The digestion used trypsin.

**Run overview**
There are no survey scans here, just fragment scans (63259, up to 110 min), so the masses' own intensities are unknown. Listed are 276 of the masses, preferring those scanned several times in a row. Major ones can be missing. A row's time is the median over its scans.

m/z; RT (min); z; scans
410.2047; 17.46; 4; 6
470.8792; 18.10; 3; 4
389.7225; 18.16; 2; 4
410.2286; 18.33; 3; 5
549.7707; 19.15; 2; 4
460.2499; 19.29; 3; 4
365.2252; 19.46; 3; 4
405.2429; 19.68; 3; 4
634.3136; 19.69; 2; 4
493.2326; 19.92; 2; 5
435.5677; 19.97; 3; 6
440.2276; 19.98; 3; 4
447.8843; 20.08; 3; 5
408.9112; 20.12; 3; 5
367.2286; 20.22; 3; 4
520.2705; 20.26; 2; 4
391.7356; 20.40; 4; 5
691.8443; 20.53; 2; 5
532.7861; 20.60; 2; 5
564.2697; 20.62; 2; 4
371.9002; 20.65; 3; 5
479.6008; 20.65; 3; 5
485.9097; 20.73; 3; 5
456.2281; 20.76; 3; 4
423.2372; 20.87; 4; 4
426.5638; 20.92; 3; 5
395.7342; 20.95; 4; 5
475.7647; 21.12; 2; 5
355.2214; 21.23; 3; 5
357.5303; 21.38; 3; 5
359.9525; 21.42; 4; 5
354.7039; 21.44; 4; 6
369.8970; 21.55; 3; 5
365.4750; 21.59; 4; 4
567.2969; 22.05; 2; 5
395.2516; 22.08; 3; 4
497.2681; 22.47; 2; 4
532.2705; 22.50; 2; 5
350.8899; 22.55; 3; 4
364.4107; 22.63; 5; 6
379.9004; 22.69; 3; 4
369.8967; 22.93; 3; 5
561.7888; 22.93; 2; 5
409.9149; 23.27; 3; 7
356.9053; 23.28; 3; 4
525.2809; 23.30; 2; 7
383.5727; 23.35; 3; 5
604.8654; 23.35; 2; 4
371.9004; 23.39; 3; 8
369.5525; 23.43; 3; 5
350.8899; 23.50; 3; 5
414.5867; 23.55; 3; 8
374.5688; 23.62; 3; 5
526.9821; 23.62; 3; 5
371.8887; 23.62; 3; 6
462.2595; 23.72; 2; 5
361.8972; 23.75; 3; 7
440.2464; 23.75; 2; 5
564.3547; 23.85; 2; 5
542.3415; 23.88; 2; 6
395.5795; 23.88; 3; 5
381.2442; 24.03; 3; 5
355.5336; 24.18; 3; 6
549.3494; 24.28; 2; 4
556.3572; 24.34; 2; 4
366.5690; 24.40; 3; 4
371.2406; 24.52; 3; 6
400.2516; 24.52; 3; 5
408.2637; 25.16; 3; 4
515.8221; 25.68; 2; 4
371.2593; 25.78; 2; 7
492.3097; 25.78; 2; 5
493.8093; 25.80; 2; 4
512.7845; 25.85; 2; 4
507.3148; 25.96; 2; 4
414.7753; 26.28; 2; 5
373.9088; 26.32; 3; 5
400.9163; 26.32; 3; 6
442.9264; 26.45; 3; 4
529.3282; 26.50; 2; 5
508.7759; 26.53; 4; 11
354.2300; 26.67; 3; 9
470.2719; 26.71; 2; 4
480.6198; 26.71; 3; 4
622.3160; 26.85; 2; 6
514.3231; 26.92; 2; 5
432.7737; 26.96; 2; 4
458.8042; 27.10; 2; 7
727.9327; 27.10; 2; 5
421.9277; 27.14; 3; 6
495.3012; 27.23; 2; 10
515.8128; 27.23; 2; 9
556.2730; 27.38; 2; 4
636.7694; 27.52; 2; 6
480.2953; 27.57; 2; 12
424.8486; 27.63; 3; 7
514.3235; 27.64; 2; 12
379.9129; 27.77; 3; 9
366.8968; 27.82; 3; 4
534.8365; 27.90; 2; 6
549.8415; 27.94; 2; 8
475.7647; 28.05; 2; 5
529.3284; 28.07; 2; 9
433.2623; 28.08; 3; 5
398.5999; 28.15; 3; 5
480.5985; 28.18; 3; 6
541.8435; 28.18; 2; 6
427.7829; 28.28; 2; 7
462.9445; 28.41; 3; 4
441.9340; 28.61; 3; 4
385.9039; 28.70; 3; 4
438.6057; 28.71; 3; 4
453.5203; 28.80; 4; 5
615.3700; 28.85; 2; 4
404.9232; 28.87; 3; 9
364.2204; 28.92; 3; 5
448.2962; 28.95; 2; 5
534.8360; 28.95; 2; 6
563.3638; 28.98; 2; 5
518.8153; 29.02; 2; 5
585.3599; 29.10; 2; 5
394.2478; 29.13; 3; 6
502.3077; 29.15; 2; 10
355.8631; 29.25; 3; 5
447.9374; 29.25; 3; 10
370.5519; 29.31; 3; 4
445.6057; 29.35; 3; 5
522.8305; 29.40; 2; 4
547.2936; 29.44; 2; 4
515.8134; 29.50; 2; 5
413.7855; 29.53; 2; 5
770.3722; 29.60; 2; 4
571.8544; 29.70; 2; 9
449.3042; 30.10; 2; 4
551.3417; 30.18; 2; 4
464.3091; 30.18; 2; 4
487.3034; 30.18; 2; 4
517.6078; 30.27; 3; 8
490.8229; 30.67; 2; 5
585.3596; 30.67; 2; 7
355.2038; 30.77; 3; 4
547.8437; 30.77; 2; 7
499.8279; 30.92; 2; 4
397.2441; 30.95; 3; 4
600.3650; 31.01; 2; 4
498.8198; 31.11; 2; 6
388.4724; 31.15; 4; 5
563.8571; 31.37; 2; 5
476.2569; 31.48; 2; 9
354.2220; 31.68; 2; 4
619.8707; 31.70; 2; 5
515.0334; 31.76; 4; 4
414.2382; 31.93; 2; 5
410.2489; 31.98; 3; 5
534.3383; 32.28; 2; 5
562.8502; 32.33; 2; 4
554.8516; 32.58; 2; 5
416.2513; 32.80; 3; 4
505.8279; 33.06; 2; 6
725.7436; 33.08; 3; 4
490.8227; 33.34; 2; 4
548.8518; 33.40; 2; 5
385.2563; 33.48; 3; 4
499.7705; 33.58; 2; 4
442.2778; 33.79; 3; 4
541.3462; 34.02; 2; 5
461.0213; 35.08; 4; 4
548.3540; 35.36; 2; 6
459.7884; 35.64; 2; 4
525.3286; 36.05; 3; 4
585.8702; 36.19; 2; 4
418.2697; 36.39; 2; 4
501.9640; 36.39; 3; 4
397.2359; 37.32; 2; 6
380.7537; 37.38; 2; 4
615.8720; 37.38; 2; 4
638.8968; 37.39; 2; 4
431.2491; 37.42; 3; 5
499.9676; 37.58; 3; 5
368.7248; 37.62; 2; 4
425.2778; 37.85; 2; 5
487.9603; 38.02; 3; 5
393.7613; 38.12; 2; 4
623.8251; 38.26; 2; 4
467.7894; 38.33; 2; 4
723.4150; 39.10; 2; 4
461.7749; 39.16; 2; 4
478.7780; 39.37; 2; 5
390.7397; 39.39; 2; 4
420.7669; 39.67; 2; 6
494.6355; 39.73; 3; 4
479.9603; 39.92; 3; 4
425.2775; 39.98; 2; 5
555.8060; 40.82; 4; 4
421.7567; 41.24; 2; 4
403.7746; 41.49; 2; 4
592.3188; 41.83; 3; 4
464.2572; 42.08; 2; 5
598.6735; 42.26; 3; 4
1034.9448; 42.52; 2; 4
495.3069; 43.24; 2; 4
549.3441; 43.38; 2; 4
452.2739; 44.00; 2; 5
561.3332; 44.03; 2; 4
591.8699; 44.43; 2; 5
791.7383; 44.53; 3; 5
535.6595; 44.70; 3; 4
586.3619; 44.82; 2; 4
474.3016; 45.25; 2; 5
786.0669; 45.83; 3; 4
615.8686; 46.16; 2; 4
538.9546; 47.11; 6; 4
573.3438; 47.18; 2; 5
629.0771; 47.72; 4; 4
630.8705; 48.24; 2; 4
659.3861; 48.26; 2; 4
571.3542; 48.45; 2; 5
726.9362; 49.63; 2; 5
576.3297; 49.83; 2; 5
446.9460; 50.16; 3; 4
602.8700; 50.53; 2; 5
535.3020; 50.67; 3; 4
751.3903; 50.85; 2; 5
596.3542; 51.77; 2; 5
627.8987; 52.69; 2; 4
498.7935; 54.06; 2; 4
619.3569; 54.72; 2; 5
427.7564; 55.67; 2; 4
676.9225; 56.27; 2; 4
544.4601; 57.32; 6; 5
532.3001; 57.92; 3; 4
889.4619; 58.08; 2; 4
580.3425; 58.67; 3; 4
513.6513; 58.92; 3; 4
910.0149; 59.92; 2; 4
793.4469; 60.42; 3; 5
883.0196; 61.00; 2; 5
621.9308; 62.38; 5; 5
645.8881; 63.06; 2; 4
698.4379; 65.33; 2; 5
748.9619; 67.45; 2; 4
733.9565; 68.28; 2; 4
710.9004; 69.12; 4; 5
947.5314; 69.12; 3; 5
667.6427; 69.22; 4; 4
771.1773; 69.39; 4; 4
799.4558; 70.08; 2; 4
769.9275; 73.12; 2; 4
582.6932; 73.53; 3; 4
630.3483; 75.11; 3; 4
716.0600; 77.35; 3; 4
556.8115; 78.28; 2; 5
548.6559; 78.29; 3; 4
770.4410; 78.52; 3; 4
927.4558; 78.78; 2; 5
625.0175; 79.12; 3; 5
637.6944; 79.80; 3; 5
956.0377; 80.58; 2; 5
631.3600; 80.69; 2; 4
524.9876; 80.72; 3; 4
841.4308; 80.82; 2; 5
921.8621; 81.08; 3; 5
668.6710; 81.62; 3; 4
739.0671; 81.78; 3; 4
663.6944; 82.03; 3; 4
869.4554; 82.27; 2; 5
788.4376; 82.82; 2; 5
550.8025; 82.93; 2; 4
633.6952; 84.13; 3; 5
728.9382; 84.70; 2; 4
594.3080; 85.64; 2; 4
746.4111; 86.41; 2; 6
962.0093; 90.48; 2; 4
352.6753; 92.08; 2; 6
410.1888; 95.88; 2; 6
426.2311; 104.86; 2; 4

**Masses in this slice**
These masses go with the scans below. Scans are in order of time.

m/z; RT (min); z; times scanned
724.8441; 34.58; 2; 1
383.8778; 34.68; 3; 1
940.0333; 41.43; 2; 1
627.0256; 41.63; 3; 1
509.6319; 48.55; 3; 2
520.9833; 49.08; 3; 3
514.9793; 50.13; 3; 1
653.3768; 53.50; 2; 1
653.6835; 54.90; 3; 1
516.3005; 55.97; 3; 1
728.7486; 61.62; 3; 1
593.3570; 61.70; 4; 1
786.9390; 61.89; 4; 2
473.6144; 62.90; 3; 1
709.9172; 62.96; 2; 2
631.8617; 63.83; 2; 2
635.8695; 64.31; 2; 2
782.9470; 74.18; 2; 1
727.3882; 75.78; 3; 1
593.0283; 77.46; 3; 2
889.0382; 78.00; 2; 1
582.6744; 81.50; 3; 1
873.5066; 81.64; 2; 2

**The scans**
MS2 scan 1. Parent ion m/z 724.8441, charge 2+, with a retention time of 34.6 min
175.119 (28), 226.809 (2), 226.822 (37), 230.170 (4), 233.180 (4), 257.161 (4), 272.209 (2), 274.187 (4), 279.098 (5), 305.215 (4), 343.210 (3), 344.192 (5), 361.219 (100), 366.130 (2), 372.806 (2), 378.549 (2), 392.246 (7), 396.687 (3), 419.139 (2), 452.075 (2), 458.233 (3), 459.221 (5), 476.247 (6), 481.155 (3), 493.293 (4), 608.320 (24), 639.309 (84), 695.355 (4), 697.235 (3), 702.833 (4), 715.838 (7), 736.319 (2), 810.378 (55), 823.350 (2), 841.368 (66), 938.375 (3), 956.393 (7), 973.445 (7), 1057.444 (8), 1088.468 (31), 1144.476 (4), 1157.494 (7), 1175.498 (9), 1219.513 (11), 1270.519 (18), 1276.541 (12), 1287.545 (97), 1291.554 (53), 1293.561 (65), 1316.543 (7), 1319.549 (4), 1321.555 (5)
Fragment matches:
mz,ion
175.119,y1
257.161,y2-NH3
274.187,y2
279.098,internal DY
305.215,cleaved tag
343.210,y3-H2O
344.192,y3-NH3
361.219,y3
366.130,internal SDY
392.246,b1
419.139,internal TDSD
458.233,y4-H2O
459.221,y4-NH3
476.247,y4
481.155,internal DSDY
493.293,b2
608.320,b3
639.309,y5
695.355,b4
715.838,parent-H2O++
736.319,y6-H2O
810.378,b5
823.350,y7-H2O
841.368,y7
938.375,y8-H2O
956.393,y8
973.445,b6
1057.444,y9
1088.468,b7
1157.494,b8-H2O
1175.498,b8
Peptide: (tmtpro)-STDSDYDSVR (confidence 0.99)

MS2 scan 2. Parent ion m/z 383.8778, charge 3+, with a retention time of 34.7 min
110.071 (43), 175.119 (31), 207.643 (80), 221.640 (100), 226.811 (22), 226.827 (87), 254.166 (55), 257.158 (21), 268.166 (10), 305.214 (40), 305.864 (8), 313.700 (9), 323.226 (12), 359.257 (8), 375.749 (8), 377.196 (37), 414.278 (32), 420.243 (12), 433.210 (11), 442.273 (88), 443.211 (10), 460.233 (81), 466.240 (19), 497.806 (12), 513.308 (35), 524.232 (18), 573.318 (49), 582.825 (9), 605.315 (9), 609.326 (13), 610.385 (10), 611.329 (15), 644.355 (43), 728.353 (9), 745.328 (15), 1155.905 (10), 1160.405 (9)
Fragment matches:
mz,ion
110.071,imm(H)
175.119,y1
221.640,b1++
257.158,b2++
305.214,cleaved tag
313.700,b3++
377.196,y3
414.278,a1
442.273,b1
460.233,y4-CH4SO
513.308,b2
524.232,y4
573.318,y5-CH4SO
644.355,y6-CH4SO
Peptide: (tmtpro)-HALM(ox)AMR (confidence 0.90); or (tmtpro)-HALMAM(ox)R (confidence 0.05)
These differ only in where the modification sits.

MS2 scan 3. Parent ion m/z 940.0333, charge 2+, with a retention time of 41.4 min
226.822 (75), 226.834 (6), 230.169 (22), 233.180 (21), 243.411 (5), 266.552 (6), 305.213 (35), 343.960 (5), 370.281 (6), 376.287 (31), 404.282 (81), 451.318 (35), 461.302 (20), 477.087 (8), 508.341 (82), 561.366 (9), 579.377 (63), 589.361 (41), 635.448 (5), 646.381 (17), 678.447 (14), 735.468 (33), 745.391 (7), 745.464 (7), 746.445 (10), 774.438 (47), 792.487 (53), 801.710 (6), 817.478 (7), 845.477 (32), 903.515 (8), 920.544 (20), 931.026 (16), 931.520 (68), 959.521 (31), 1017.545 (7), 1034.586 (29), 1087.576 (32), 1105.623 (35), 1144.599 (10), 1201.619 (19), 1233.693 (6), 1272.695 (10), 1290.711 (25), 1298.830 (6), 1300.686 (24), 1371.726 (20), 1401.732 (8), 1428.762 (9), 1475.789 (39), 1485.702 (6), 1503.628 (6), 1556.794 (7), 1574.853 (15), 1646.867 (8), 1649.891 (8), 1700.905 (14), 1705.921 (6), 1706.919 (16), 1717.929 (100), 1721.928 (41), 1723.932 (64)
Fragment matches:
mz,ion
305.213,cleaved tag
376.287,a1
404.282,b1
451.318,y1
461.302,b2
508.341,y2
561.366,a3
579.377,y3
589.361,b3
646.381,b4
678.447,y4
735.468,y5
746.445,a5
774.438,b5
792.487,y6
817.478,a6
845.477,b6
903.515,y7-NH3
920.544,y7
931.026,parent-H2O++
931.520,parent-NH3++
959.521,b7
1034.586,y8
1087.576,b8
1105.623,y9
1144.599,b9
1201.619,b10
1233.693,y10
1272.695,a11
1290.711,y11
1300.686,b11
1371.726,b12
1401.732,y12-NH3
1428.762,b13
1475.789,y13
Peptide: (tmtpro)-VGQGQANQGGVAGK(tmtpro) (confidence 0.99)

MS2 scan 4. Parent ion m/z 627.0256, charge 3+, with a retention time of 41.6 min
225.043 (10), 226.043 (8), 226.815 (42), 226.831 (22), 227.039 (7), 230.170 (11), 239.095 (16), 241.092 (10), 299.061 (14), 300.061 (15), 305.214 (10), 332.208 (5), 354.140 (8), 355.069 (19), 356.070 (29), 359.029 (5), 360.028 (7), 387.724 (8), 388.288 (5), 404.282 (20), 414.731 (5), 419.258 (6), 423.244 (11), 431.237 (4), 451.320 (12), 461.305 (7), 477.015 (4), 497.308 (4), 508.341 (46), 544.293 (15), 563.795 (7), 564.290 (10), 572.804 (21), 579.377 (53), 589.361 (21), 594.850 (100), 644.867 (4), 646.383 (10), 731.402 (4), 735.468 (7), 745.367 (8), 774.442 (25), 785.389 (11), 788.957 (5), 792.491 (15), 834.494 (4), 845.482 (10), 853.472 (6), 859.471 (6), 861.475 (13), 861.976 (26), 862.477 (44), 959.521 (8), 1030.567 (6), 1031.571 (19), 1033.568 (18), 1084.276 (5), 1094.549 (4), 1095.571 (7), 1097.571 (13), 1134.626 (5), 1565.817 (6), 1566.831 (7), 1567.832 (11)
Same neutral mass as scan 3, in a different charge state and at about the same time. Shared peaks include scan 3's b5, b6, b7, y1, y2, y3, y5 and y6.
Fragment matches:
mz,ion
305.214,cleaved tag
404.282,b1
451.320,y1
461.305,b2
508.341,y2
579.377,y3
589.361,b3
646.383,b4
735.468,y5
774.442,b5
792.491,y6
845.482,b6
959.521,b7
Peptide: (tmtpro)-VGQGQANQGGVAGK(tmtpro) (confidence 0.99)

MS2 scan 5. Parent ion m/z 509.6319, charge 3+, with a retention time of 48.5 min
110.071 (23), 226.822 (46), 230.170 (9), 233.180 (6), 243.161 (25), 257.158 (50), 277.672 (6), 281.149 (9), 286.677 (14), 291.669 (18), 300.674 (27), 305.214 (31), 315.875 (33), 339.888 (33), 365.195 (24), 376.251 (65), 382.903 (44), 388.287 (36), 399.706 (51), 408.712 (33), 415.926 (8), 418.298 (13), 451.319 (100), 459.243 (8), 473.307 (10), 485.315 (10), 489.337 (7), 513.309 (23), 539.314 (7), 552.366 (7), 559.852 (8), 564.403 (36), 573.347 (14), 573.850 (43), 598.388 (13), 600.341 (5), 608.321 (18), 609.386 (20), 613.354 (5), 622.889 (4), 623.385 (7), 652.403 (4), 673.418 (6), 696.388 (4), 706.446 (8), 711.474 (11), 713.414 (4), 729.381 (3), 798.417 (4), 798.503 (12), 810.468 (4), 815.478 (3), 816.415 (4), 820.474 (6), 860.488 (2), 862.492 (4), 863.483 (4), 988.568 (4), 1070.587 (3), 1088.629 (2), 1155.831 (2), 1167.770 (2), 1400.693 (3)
Fragment matches:
mz,ion
110.071,imm(H)
257.158,b2++
291.669,b3-H2O++
300.674,b3++
305.214,cleaved tag
365.195,b4++
376.251,b1
399.706,b5-H2O++
408.712,b5++
451.319,y1
485.315,a2
513.309,b2
564.403,y2
600.341,b3
711.474,y3
729.381,b4
798.503,y4
816.415,b5
Peptide: (tmtpro)-AHSESFIK(tmtpro) (confidence 0.99)

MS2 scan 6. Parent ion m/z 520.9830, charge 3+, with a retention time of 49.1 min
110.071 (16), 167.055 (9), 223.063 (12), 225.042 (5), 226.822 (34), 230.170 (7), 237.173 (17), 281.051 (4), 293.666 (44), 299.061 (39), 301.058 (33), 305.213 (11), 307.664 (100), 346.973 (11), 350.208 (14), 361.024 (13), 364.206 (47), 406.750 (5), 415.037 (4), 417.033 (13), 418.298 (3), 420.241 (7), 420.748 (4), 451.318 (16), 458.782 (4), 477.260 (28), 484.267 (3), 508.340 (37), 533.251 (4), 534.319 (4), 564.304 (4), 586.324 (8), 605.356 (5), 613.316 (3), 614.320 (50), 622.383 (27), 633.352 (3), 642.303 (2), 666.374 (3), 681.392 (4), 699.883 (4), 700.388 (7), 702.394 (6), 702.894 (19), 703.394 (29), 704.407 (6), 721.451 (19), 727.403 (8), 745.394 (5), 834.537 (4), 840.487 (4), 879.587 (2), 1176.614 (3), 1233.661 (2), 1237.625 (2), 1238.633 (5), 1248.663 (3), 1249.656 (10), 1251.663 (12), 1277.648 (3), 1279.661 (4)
Fragment matches:
mz,ion
110.071,imm(H)
305.213,cleaved tag
307.664,b3++
364.206,b4++
420.241,b1
420.748,b5++
451.318,y1
477.260,b2
508.340,y2
586.324,a3
605.356,y3-NH3
614.320,b3
622.383,y3
721.451,y4
727.403,b4
834.537,y5
840.487,b5
Peptide: (tmtpro)-DGHLIVNGK(tmtpro) (confidence 0.99)

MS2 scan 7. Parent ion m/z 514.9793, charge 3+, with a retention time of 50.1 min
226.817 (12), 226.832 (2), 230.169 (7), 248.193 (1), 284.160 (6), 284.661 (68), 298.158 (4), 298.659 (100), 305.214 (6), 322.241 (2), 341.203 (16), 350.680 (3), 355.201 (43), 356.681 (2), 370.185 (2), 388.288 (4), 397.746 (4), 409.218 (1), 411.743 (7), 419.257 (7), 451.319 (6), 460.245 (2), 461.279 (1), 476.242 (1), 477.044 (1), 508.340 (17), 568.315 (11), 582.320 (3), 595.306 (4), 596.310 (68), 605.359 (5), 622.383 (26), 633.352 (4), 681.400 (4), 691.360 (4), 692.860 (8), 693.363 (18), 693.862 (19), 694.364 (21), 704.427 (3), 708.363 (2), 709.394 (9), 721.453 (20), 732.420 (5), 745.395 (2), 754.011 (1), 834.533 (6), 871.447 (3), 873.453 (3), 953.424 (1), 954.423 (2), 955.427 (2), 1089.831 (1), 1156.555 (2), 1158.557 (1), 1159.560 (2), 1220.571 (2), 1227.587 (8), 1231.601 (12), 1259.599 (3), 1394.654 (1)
Against scan 6, this peptide measures about 18.01 Da lighter. Recurring here: scan 6's y1, y2, y3, y4 and y5. Moved by the same mass, divided by the ion's charge: scan 6's b3 to 596.310, b3++ to 298.659, b4 to 709.394, b4++ to 355.201, b5++ to 411.743.
Fragment matches:
mz,ion
298.659,b3++
305.214,cleaved tag
355.201,b4++
411.743,b5++
451.319,y1
461.279,b6++
508.340,y2
568.315,a3
596.310,b3
605.359,y3-NH3
622.383,y3
681.400,a4
704.427,y4-NH3
709.394,b4
721.453,y4
834.533,y5
Peptide: (tmtpro)-D(-h2o)GHLIVNGK(tmtpro) (confidence 0.85); or none of these (confidence 0.15)

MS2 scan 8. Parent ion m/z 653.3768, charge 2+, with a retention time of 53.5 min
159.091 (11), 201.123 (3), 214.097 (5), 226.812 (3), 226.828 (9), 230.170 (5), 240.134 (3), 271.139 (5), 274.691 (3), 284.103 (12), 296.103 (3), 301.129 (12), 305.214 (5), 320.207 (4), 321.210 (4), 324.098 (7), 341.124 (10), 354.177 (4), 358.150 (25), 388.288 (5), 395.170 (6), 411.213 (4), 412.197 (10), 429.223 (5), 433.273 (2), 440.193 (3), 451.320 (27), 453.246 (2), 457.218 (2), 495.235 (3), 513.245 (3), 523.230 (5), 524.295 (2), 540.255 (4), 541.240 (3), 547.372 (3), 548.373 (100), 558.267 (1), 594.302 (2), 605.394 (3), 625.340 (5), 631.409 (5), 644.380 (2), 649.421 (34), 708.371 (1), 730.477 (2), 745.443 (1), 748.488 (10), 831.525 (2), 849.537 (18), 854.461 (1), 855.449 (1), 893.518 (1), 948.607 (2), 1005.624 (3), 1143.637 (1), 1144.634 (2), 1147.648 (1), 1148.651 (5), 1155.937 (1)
Fragment matches:
mz,ion
159.091,imm(W)
201.123,internal VT
271.139,internal NGV
284.103,b2-NH3
301.129,b2
305.214,cleaved tag
341.124,b3-NH3
358.150,b3
429.223,a4
440.193,b4-NH3
451.320,y1
457.218,b4
540.255,b5-H2O
541.240,b5-NH3
548.373,y2
558.267,b5
631.409,y3-H2O
649.421,y3
730.477,y4-H2O
748.488,y4
831.525,y5-H2O
849.537,y5
948.607,y6
1005.624,y7
Peptide: WNGVTVTPK(tmtpro) (confidence 0.99)

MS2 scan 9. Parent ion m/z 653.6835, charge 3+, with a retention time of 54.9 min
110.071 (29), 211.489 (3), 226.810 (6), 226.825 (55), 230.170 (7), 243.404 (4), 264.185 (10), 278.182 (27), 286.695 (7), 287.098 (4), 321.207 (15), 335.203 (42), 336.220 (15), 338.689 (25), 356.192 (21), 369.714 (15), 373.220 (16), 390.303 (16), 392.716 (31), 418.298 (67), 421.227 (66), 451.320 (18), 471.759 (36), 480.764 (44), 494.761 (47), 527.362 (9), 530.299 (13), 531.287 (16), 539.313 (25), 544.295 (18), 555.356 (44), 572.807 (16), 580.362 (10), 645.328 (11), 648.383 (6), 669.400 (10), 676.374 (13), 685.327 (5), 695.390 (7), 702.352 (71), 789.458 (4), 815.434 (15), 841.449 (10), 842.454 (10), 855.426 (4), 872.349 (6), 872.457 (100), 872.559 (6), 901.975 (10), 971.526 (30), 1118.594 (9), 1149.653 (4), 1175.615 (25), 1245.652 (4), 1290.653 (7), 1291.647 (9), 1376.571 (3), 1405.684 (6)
Fragment matches:
mz,ion
110.071,imm(H)
278.182,b2++
287.098,internal NN(deam)G
335.203,b3++
356.192,y3-NH3
373.220,y3
390.303,a1
392.716,b4++
418.298,b1
421.227,b5++
494.761,b6++
527.362,a2
531.287,y5
544.295,b7++
555.356,b2
572.807,b8++
645.328,y6
669.400,b3
685.327,y7-NH3
702.352,y7
815.434,y8
841.449,b5
842.454,b5 isotope
855.426,y9-NH3
872.457,y9
971.526,y10
1118.594,y11
1175.615,y12
1290.653,y13
1291.647,y13 isotope
Peptide: (tmtpro)-IHNN(deam)GFVGIGNSAPTR (confidence 0.99)

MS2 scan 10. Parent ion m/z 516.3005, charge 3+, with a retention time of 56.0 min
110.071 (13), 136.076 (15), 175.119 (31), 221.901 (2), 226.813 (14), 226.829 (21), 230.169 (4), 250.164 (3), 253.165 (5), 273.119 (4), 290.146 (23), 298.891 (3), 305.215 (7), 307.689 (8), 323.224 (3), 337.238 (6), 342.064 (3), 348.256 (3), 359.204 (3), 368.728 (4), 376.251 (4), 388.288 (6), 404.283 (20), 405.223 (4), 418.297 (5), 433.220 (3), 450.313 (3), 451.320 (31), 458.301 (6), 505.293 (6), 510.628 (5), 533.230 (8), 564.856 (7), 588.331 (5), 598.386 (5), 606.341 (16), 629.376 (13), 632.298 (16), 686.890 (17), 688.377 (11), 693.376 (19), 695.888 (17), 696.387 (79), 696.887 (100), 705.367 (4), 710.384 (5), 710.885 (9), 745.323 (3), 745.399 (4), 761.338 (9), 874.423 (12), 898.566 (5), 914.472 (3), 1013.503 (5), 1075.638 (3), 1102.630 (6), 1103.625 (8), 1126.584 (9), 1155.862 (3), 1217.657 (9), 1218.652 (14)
Fragment matches:
mz,ion
175.119,y1
273.119,y2-NH3
290.146,y2
305.215,cleaved tag
337.238,b3++
404.283,b1
458.301,b5++
510.628,parent-NH3+++
533.230,y4
564.856,b7++
629.376,b8++
632.298,y5
686.890,b9++
761.338,y6
874.423,y7
898.566,b5-NH3
1013.503,y8-NH3
1126.584,y9-NH3
Peptide: (tmtpro)-VIRLEVNEDR (confidence 0.99)

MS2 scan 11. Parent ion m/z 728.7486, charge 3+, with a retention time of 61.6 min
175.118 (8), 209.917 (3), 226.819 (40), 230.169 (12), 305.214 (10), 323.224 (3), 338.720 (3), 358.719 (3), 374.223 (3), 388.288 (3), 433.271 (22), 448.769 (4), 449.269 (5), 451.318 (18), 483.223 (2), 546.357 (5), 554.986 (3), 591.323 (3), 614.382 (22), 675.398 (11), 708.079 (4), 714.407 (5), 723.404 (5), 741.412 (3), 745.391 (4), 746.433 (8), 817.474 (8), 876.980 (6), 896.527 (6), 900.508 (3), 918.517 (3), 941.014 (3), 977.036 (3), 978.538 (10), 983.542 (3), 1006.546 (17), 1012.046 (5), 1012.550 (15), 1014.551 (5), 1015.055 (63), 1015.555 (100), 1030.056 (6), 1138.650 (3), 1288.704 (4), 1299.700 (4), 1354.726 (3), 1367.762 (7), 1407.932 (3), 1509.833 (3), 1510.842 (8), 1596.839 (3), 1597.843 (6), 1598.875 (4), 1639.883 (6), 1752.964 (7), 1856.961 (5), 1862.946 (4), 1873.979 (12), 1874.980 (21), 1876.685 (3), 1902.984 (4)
Fragment matches:
mz,ion
175.118,y1
305.214,cleaved tag
433.271,b1
448.769,y5++
546.357,b2
675.398,b3
746.433,b4
817.474,b5
896.527,y5
900.508,b6-H2O
918.517,b6
1138.650,y7
1288.704,b9
1367.762,y9
1509.833,y11
Peptide: (tmtpro)-QLEAATQLEGK(tmtpro)TMR (confidence 0.99)

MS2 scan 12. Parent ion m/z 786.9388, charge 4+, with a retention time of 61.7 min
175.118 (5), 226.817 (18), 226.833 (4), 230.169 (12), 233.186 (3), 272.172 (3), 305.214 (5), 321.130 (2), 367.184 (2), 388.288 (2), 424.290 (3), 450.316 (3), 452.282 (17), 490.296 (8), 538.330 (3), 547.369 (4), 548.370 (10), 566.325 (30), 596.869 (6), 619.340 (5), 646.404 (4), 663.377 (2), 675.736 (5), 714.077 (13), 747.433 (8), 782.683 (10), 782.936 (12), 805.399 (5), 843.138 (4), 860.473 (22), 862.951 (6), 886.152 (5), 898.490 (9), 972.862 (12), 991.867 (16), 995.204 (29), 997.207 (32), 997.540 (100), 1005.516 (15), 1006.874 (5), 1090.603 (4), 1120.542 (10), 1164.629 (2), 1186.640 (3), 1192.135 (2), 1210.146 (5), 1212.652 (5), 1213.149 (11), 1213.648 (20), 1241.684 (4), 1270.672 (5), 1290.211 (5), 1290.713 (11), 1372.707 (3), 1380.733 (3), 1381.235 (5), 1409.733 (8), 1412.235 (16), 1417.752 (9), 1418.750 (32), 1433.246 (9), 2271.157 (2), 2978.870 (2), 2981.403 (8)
Fragment matches:
mz,ion
175.118,y1
305.214,cleaved tag
424.290,a1
452.282,b1
490.296,y4
538.330,a2
566.325,b2
596.869,b5++
619.340,y5
646.404,b6++
663.377,b3
675.736,b10+++
714.077,b11+++
782.683,parent-NH3++++
782.936,parent-NH3++++ isotope
805.399,y7
860.473,y18+++
862.951,y13++
898.490,y19+++
1005.516,y9
1120.542,y10
1241.684,y17++
1290.211,y18++
1290.713,y18++ isotope
Peptide: (tmtpro)-FNPPK(tmtpro)VEGK(tmtpro)DDVTGEELTTR (confidence 0.99)

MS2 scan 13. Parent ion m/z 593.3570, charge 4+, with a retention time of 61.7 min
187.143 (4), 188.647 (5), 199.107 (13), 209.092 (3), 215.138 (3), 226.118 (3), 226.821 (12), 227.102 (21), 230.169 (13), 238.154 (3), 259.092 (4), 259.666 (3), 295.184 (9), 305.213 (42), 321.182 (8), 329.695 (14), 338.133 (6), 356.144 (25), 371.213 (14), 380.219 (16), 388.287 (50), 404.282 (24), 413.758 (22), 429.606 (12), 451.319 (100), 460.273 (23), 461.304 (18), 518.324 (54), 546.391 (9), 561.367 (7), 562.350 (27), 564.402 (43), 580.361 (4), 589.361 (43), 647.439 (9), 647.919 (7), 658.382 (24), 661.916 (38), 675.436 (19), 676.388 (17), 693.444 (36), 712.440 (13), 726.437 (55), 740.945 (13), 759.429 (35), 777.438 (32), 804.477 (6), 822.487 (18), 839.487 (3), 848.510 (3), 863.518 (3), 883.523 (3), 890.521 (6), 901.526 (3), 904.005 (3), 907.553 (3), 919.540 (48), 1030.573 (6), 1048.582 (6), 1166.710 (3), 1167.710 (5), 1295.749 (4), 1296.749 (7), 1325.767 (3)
Fragment matches:
mz,ion
187.143,internal TL-CO
199.107,internal EP-CO
209.092,internal EP-H2O
215.138,internal TL
227.102,internal EP
259.092,internal EE
305.213,cleaved tag
338.133,internal EPE-H2O
356.144,internal EPE
404.282,b1
451.319,y1
460.273,y5++
518.324,b2
546.391,y2-H2O
561.367,a3
562.350,internal K(tmtpro)E
564.402,y2
589.361,b3
647.439,internal TLK(tmtpro)
658.382,b4-H2O
661.916,b7++
675.436,y3-H2O
676.388,b4
693.444,y3
726.437,b8++
740.945,y7++
759.429,b5-H2O
777.438,b5
804.477,y4-H2O
822.487,y4
839.487,b10++
890.521,b6
901.526,y5-H2O
904.005,b11++
919.540,y5
1030.573,y6-H2O
1048.582,y6
Peptide: (tmtpro)-VNASTLK(tmtpro)EPEEIK(tmtpro) (confidence 0.99)

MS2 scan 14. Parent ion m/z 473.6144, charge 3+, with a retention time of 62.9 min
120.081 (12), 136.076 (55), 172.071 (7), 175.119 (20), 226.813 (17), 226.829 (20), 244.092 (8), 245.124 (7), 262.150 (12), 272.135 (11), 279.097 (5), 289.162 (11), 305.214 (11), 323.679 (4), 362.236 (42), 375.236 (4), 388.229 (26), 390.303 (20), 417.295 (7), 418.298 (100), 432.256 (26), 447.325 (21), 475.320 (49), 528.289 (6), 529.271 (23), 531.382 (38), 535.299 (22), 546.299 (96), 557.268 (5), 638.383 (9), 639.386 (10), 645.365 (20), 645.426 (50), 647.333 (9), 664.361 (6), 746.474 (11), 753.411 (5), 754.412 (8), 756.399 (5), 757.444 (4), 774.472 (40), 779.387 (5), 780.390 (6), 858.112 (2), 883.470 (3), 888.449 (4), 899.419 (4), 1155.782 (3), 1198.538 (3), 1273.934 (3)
Fragment matches:
mz,ion
172.071,internal NG
175.119,y1
244.092,internal NE
245.124,y2-NH3
262.150,y2
305.214,cleaved tag
375.236,y3
390.303,a1
418.298,b1
432.256,y4
528.289,y5-H2O
529.271,y5-NH3
531.382,b2
546.299,y5
645.365,y6
645.426,b3
746.474,a4
756.399,y7-H2O
757.444,b4-NH3
774.472,b4
888.449,y8
Peptide: (tmtpro)-IINEVNGISR (confidence 0.99)
Probable co-eluting peptide: (tmtpro)-GIYDQFVNR, charge 3, m/z 472.59; its peaks: y2 289.162, y3 388.229, b2 475.320, y4 535.299, b3 638.383, b4 753.411

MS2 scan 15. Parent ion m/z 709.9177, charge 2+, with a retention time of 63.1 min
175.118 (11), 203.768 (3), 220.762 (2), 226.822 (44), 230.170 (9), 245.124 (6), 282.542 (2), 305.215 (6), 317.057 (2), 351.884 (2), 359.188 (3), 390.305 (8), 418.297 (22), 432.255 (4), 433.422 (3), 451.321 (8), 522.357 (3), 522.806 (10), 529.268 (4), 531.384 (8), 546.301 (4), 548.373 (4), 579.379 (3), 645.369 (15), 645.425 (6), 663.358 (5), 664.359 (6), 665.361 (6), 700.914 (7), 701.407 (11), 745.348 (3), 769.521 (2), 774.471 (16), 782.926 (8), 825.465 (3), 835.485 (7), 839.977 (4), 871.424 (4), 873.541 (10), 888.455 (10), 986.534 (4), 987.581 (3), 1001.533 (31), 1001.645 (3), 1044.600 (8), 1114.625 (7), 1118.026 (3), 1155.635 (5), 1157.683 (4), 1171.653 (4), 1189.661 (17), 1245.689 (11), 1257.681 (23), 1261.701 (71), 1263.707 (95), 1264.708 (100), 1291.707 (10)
The same neutral mass as scan 14, in a different charge state and at about the same time. Shared peaks include that scan's b2, b3, b4, y1, y4, y5, y6 and y8.
Fragment matches:
mz,ion
175.118,y1
245.124,y2-NH3
305.215,cleaved tag
390.305,a1
418.297,b1
432.255,y4
529.268,y5-NH3
531.384,b2
546.301,y5
645.369,y6
645.425,b3
700.914,parent-H2O++
701.407,parent-NH3++
774.471,b4
871.424,y8-NH3
873.541,b5
888.455,y8
987.581,b6
1001.533,y9
1044.600,b7
1157.683,b8
Peptide: (tmtpro)-IINEVNGISR (confidence 0.99)

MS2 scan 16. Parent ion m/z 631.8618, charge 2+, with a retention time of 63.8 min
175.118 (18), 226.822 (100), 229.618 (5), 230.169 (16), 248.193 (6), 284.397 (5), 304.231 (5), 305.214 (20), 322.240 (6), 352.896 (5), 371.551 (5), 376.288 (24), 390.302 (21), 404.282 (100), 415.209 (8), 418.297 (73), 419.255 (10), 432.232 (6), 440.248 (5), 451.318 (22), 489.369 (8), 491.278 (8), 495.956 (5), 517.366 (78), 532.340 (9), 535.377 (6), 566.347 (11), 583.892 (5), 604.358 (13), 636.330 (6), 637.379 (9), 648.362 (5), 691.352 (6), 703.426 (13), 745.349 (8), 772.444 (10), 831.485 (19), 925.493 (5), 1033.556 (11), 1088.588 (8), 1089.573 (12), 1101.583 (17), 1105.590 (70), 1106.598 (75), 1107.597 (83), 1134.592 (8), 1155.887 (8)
Fragment matches:
mz,ion
175.118,y1
305.214,cleaved tag
415.209,y3-NH3
432.232,y3
491.278,b2
604.358,b3
703.426,b4
772.444,y6
831.485,b5
1088.588,b7
Peptide: (tmtpro)-GELVQWAR (confidence 0.50); or none of these (confidence 0.50)

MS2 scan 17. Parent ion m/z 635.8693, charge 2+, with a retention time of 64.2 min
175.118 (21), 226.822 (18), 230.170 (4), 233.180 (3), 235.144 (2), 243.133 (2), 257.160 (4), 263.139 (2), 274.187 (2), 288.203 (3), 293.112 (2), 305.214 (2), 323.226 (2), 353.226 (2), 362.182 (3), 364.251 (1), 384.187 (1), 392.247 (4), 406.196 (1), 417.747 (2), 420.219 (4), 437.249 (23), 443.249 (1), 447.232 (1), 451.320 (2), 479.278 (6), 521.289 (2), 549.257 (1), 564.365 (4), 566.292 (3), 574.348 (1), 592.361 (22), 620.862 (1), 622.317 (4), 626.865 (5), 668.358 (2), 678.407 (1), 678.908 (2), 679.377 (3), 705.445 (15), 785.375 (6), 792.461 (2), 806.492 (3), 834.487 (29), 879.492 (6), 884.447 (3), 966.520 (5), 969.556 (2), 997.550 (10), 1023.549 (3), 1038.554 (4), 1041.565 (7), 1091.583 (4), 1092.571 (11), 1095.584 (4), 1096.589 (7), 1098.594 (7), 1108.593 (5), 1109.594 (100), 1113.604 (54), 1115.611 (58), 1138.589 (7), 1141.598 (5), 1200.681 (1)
Fragment matches:
mz,ion
175.118,y1
257.160,y2-NH3
274.187,y2
305.214,cleaved tag
364.251,a1
392.247,b1
406.196,internal IEY
420.219,y3-NH3
437.249,y3
443.249,internal SIIE
479.278,b2
564.365,a3
566.292,y4
574.348,b3-H2O
592.361,b3
626.865,parent-H2O++
679.377,y5
705.445,b4
792.461,y6
806.492,a5
834.487,b5
879.492,y7
969.556,a6
997.550,b6
Peptide: (tmtpro)-SSIIEYVR (confidence 0.99)

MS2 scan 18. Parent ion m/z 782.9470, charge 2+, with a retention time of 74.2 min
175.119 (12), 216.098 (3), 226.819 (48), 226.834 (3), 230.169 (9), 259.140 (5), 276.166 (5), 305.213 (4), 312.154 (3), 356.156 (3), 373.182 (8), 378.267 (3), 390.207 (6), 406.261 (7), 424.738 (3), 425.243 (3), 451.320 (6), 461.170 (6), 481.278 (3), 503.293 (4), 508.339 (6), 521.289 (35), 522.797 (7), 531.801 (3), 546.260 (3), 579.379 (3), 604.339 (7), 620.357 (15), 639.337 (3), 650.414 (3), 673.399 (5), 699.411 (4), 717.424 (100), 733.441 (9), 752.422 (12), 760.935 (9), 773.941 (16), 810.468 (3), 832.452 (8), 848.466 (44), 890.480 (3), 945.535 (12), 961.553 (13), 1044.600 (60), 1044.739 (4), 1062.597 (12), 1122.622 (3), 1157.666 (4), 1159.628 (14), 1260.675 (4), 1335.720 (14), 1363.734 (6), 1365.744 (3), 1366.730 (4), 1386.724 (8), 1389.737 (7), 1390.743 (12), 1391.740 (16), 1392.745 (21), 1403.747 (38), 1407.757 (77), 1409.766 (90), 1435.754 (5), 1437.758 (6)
Fragment matches:
mz,ion
175.119,y1
216.098,internal NT
259.140,y2-NH3
276.166,y2
305.213,cleaved tag
373.182,y3-NH3
378.267,a1
390.207,y3
406.261,b1
503.293,y4
521.289,b2
604.339,y5
620.357,b3
699.411,y6-H2O
717.424,y6
733.441,b4
773.941,parent-H2O++
832.452,y7
848.466,b5
945.535,y8
961.553,b6
1044.600,y9
1062.597,b7
1157.666,b8-H2O
1159.628,y10
Peptide: (tmtpro)-TDVLDLTINTR (confidence 0.99)

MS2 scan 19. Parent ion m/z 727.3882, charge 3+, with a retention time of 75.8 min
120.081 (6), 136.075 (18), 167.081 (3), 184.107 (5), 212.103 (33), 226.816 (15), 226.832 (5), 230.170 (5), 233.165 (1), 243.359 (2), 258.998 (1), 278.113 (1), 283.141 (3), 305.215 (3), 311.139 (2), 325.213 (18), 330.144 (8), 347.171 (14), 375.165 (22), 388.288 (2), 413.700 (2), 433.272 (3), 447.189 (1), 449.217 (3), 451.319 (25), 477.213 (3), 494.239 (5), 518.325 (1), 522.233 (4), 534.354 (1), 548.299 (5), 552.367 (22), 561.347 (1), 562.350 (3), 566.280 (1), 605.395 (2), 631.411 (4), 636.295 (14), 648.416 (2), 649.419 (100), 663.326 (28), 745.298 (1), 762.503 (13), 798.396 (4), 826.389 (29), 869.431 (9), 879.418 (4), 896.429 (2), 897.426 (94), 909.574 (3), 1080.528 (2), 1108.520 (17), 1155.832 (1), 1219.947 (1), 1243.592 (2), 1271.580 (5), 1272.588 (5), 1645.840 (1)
Fragment matches:
mz,ion
120.081,imm(F)
136.075,imm(Y)
184.107,internal PN-CO
212.103,internal PN
278.113,internal NY
283.141,internal APN
305.215,cleaved tag
311.139,internal YF
325.213,y3++
375.165,internal PNY
433.272,b1
447.189,internal DYAP
451.319,y1
522.233,internal PNYF
534.354,y2-H2O
548.299,b2
552.367,y2
631.411,y3-H2O
649.419,y3
663.326,b3
762.503,y4
798.396,a4
826.389,b4
869.431,a5
879.418,b5-H2O
897.426,b5
909.574,y5
1080.528,a7
1108.520,b7
1243.592,a8
1271.580,b8
1272.588,b8 isotope
Peptide: (tmtpro)-QDDYAPNYFLPTK(tmtpro) (confidence 0.99)

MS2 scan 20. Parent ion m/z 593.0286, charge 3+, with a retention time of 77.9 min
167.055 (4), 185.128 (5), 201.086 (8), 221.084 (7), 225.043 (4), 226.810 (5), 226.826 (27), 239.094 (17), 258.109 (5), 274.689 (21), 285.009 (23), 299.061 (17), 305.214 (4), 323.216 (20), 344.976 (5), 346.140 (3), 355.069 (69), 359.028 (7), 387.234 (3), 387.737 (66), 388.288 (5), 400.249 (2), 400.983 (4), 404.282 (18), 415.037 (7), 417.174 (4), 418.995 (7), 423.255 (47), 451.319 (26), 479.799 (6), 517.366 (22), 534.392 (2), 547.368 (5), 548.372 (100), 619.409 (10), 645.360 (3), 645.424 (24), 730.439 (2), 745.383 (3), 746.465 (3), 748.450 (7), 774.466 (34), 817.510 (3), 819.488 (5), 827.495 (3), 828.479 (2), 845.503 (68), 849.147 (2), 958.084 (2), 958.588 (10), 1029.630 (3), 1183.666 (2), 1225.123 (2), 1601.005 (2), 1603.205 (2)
Fragment matches:
mz,ion
185.128,internal AL
201.086,internal EA
258.109,internal QE
274.689,y2++
305.214,cleaved tag
404.282,b1
451.319,y1
517.366,b2
548.372,y2
619.409,y3
645.424,b3
730.439,y4-H2O
748.450,y4
774.466,b4
817.510,a5
819.488,y5
827.495,b5-H2O
828.479,b5-NH3
845.503,b5
958.588,b6
1029.630,b7
Peptide: (tmtpro)-VLQEALAEAPK(tmtpro) (confidence 0.99)

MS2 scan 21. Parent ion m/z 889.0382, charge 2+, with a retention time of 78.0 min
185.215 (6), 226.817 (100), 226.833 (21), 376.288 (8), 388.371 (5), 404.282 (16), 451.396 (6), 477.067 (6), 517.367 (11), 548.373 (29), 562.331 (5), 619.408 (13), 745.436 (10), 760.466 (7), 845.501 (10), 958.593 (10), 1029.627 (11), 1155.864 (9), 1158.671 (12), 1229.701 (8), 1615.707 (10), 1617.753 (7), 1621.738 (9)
The same neutral mass as scan 20, at another charge and at about the same time. Shared peaks include that scan's b1, b2, b5, b6, b7, y2 and y3.
Fragment matches:
mz,ion
376.288,a1
404.282,b1
517.367,b2
548.373,y2
619.408,y3
845.501,b5
958.593,b6
1029.627,b7
1158.671,b8
1229.701,b9
Peptide: (tmtpro)-VLQEALAEAPK(tmtpro) (confidence 0.99)

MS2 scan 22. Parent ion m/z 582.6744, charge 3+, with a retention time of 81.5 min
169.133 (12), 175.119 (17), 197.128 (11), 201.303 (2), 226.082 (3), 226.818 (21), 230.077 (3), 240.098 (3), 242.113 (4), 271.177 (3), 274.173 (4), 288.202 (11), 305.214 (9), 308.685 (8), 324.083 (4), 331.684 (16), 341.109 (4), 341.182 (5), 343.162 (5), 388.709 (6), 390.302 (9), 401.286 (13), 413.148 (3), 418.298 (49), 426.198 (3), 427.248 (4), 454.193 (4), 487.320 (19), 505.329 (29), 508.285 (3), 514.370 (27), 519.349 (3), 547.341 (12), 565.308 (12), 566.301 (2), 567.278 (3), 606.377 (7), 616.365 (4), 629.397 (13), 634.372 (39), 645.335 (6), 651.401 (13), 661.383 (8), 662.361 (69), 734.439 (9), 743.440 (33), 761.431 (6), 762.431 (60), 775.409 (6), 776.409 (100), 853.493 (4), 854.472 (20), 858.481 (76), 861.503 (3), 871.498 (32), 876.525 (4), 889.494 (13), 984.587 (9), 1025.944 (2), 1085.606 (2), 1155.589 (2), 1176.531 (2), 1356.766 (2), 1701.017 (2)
Fragment matches:
mz,ion
175.119,y1
230.077,internal ND
271.177,y2-NH3
288.202,y2
305.214,cleaved tag
343.162,internal NDL
390.302,a1
401.286,y3
418.298,b1
427.248,y7-H2O++
487.320,b2-H2O
505.329,b2
514.370,y4
606.377,a3
616.365,b3-H2O
629.397,y5
634.372,b3
734.439,a4
743.440,y6
762.431,b4
853.493,y7-H2O
854.472,y7-NH3
858.481,b5-NH3
871.498,y7
984.587,y8
Peptide: (tmtpro)-LSEQIQNDLLLR (confidence 0.99)
Probable co-eluting peptide: (tmtpro)-LENDIPVPGSVFR, charge 3, m/z 582.99; its peaks: y4 508.285, b2 547.341, y5 565.308, b3 661.383, y6 662.361, y7 761.431, b4 776.409, b5 889.494

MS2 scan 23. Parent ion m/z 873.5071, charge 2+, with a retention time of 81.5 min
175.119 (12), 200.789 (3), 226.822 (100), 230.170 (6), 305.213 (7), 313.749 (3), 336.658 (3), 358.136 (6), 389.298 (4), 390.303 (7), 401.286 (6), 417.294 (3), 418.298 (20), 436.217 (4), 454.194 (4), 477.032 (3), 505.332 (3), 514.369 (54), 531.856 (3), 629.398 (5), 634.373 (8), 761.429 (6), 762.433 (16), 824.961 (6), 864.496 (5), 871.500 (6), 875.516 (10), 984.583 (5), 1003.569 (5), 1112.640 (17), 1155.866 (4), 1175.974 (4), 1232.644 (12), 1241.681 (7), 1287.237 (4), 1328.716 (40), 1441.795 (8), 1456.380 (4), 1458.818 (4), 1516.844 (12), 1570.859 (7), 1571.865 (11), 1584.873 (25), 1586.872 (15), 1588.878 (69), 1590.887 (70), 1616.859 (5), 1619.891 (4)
Same neutral mass as scan 22, at another charge and at about the same time. The peaks in common include that scan's b3, b4, y1, y3, y4, y5, y7 and y8.
Fragment matches:
mz,ion
175.119,y1
305.213,cleaved tag
358.136,internal QND
390.303,a1
401.286,y3
418.298,b1
505.332,b2
514.369,y4
629.398,y5
634.373,b3
762.433,b4
864.496,parent-H2O++
871.500,y7
875.516,b5
984.583,y8
1003.569,b6
1112.640,y9
1232.644,b8
1241.681,y10
1328.716,y11
1441.795,b10-NH3
1458.818,b10
Peptide: (tmtpro)-LSEQIQNDLLLR (confidence 0.99)

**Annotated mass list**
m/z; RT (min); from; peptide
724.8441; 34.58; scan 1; (tmtpro)-STDSDYDSVR
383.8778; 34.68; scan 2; (tmtpro)-HALM(ox)AMR (site uncertain)
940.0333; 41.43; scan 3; (tmtpro)-VGQGQANQGGVAGK(tmtpro)
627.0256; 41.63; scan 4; (tmtpro)-VGQGQANQGGVAGK(tmtpro)
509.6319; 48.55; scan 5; (tmtpro)-AHSESFIK(tmtpro)
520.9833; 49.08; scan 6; (tmtpro)-DGHLIVNGK(tmtpro)
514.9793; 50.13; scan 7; (tmtpro)-D(-h2o)GHLIVNGK(tmtpro)
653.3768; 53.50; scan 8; WNGVTVTPK(tmtpro)
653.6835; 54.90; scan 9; (tmtpro)-IHNN(deam)GFVGIGNSAPTR
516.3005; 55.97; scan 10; (tmtpro)-VIRLEVNEDR
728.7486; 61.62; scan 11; (tmtpro)-QLEAATQLEGK(tmtpro)TMR
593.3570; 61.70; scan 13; (tmtpro)-VNASTLK(tmtpro)EPEEIK(tmtpro)
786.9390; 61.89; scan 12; (tmtpro)-FNPPK(tmtpro)VEGK(tmtpro)DDVTGEELTTR
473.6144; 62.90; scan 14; (tmtpro)-IINEVNGISR
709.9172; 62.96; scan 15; (tmtpro)-IINEVNGISR
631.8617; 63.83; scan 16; (tmtpro)-GELVQWAR (uncertain)
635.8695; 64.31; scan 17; (tmtpro)-SSIIEYVR
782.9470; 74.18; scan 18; (tmtpro)-TDVLDLTINTR
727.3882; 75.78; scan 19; (tmtpro)-QDDYAPNYFLPTK(tmtpro)
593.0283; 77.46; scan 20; (tmtpro)-VLQEALAEAPK(tmtpro)
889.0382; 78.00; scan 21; (tmtpro)-VLQEALAEAPK(tmtpro)
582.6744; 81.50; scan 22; (tmtpro)-LSEQIQNDLLLR
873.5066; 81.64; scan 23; (tmtpro)-LSEQIQNDLLLR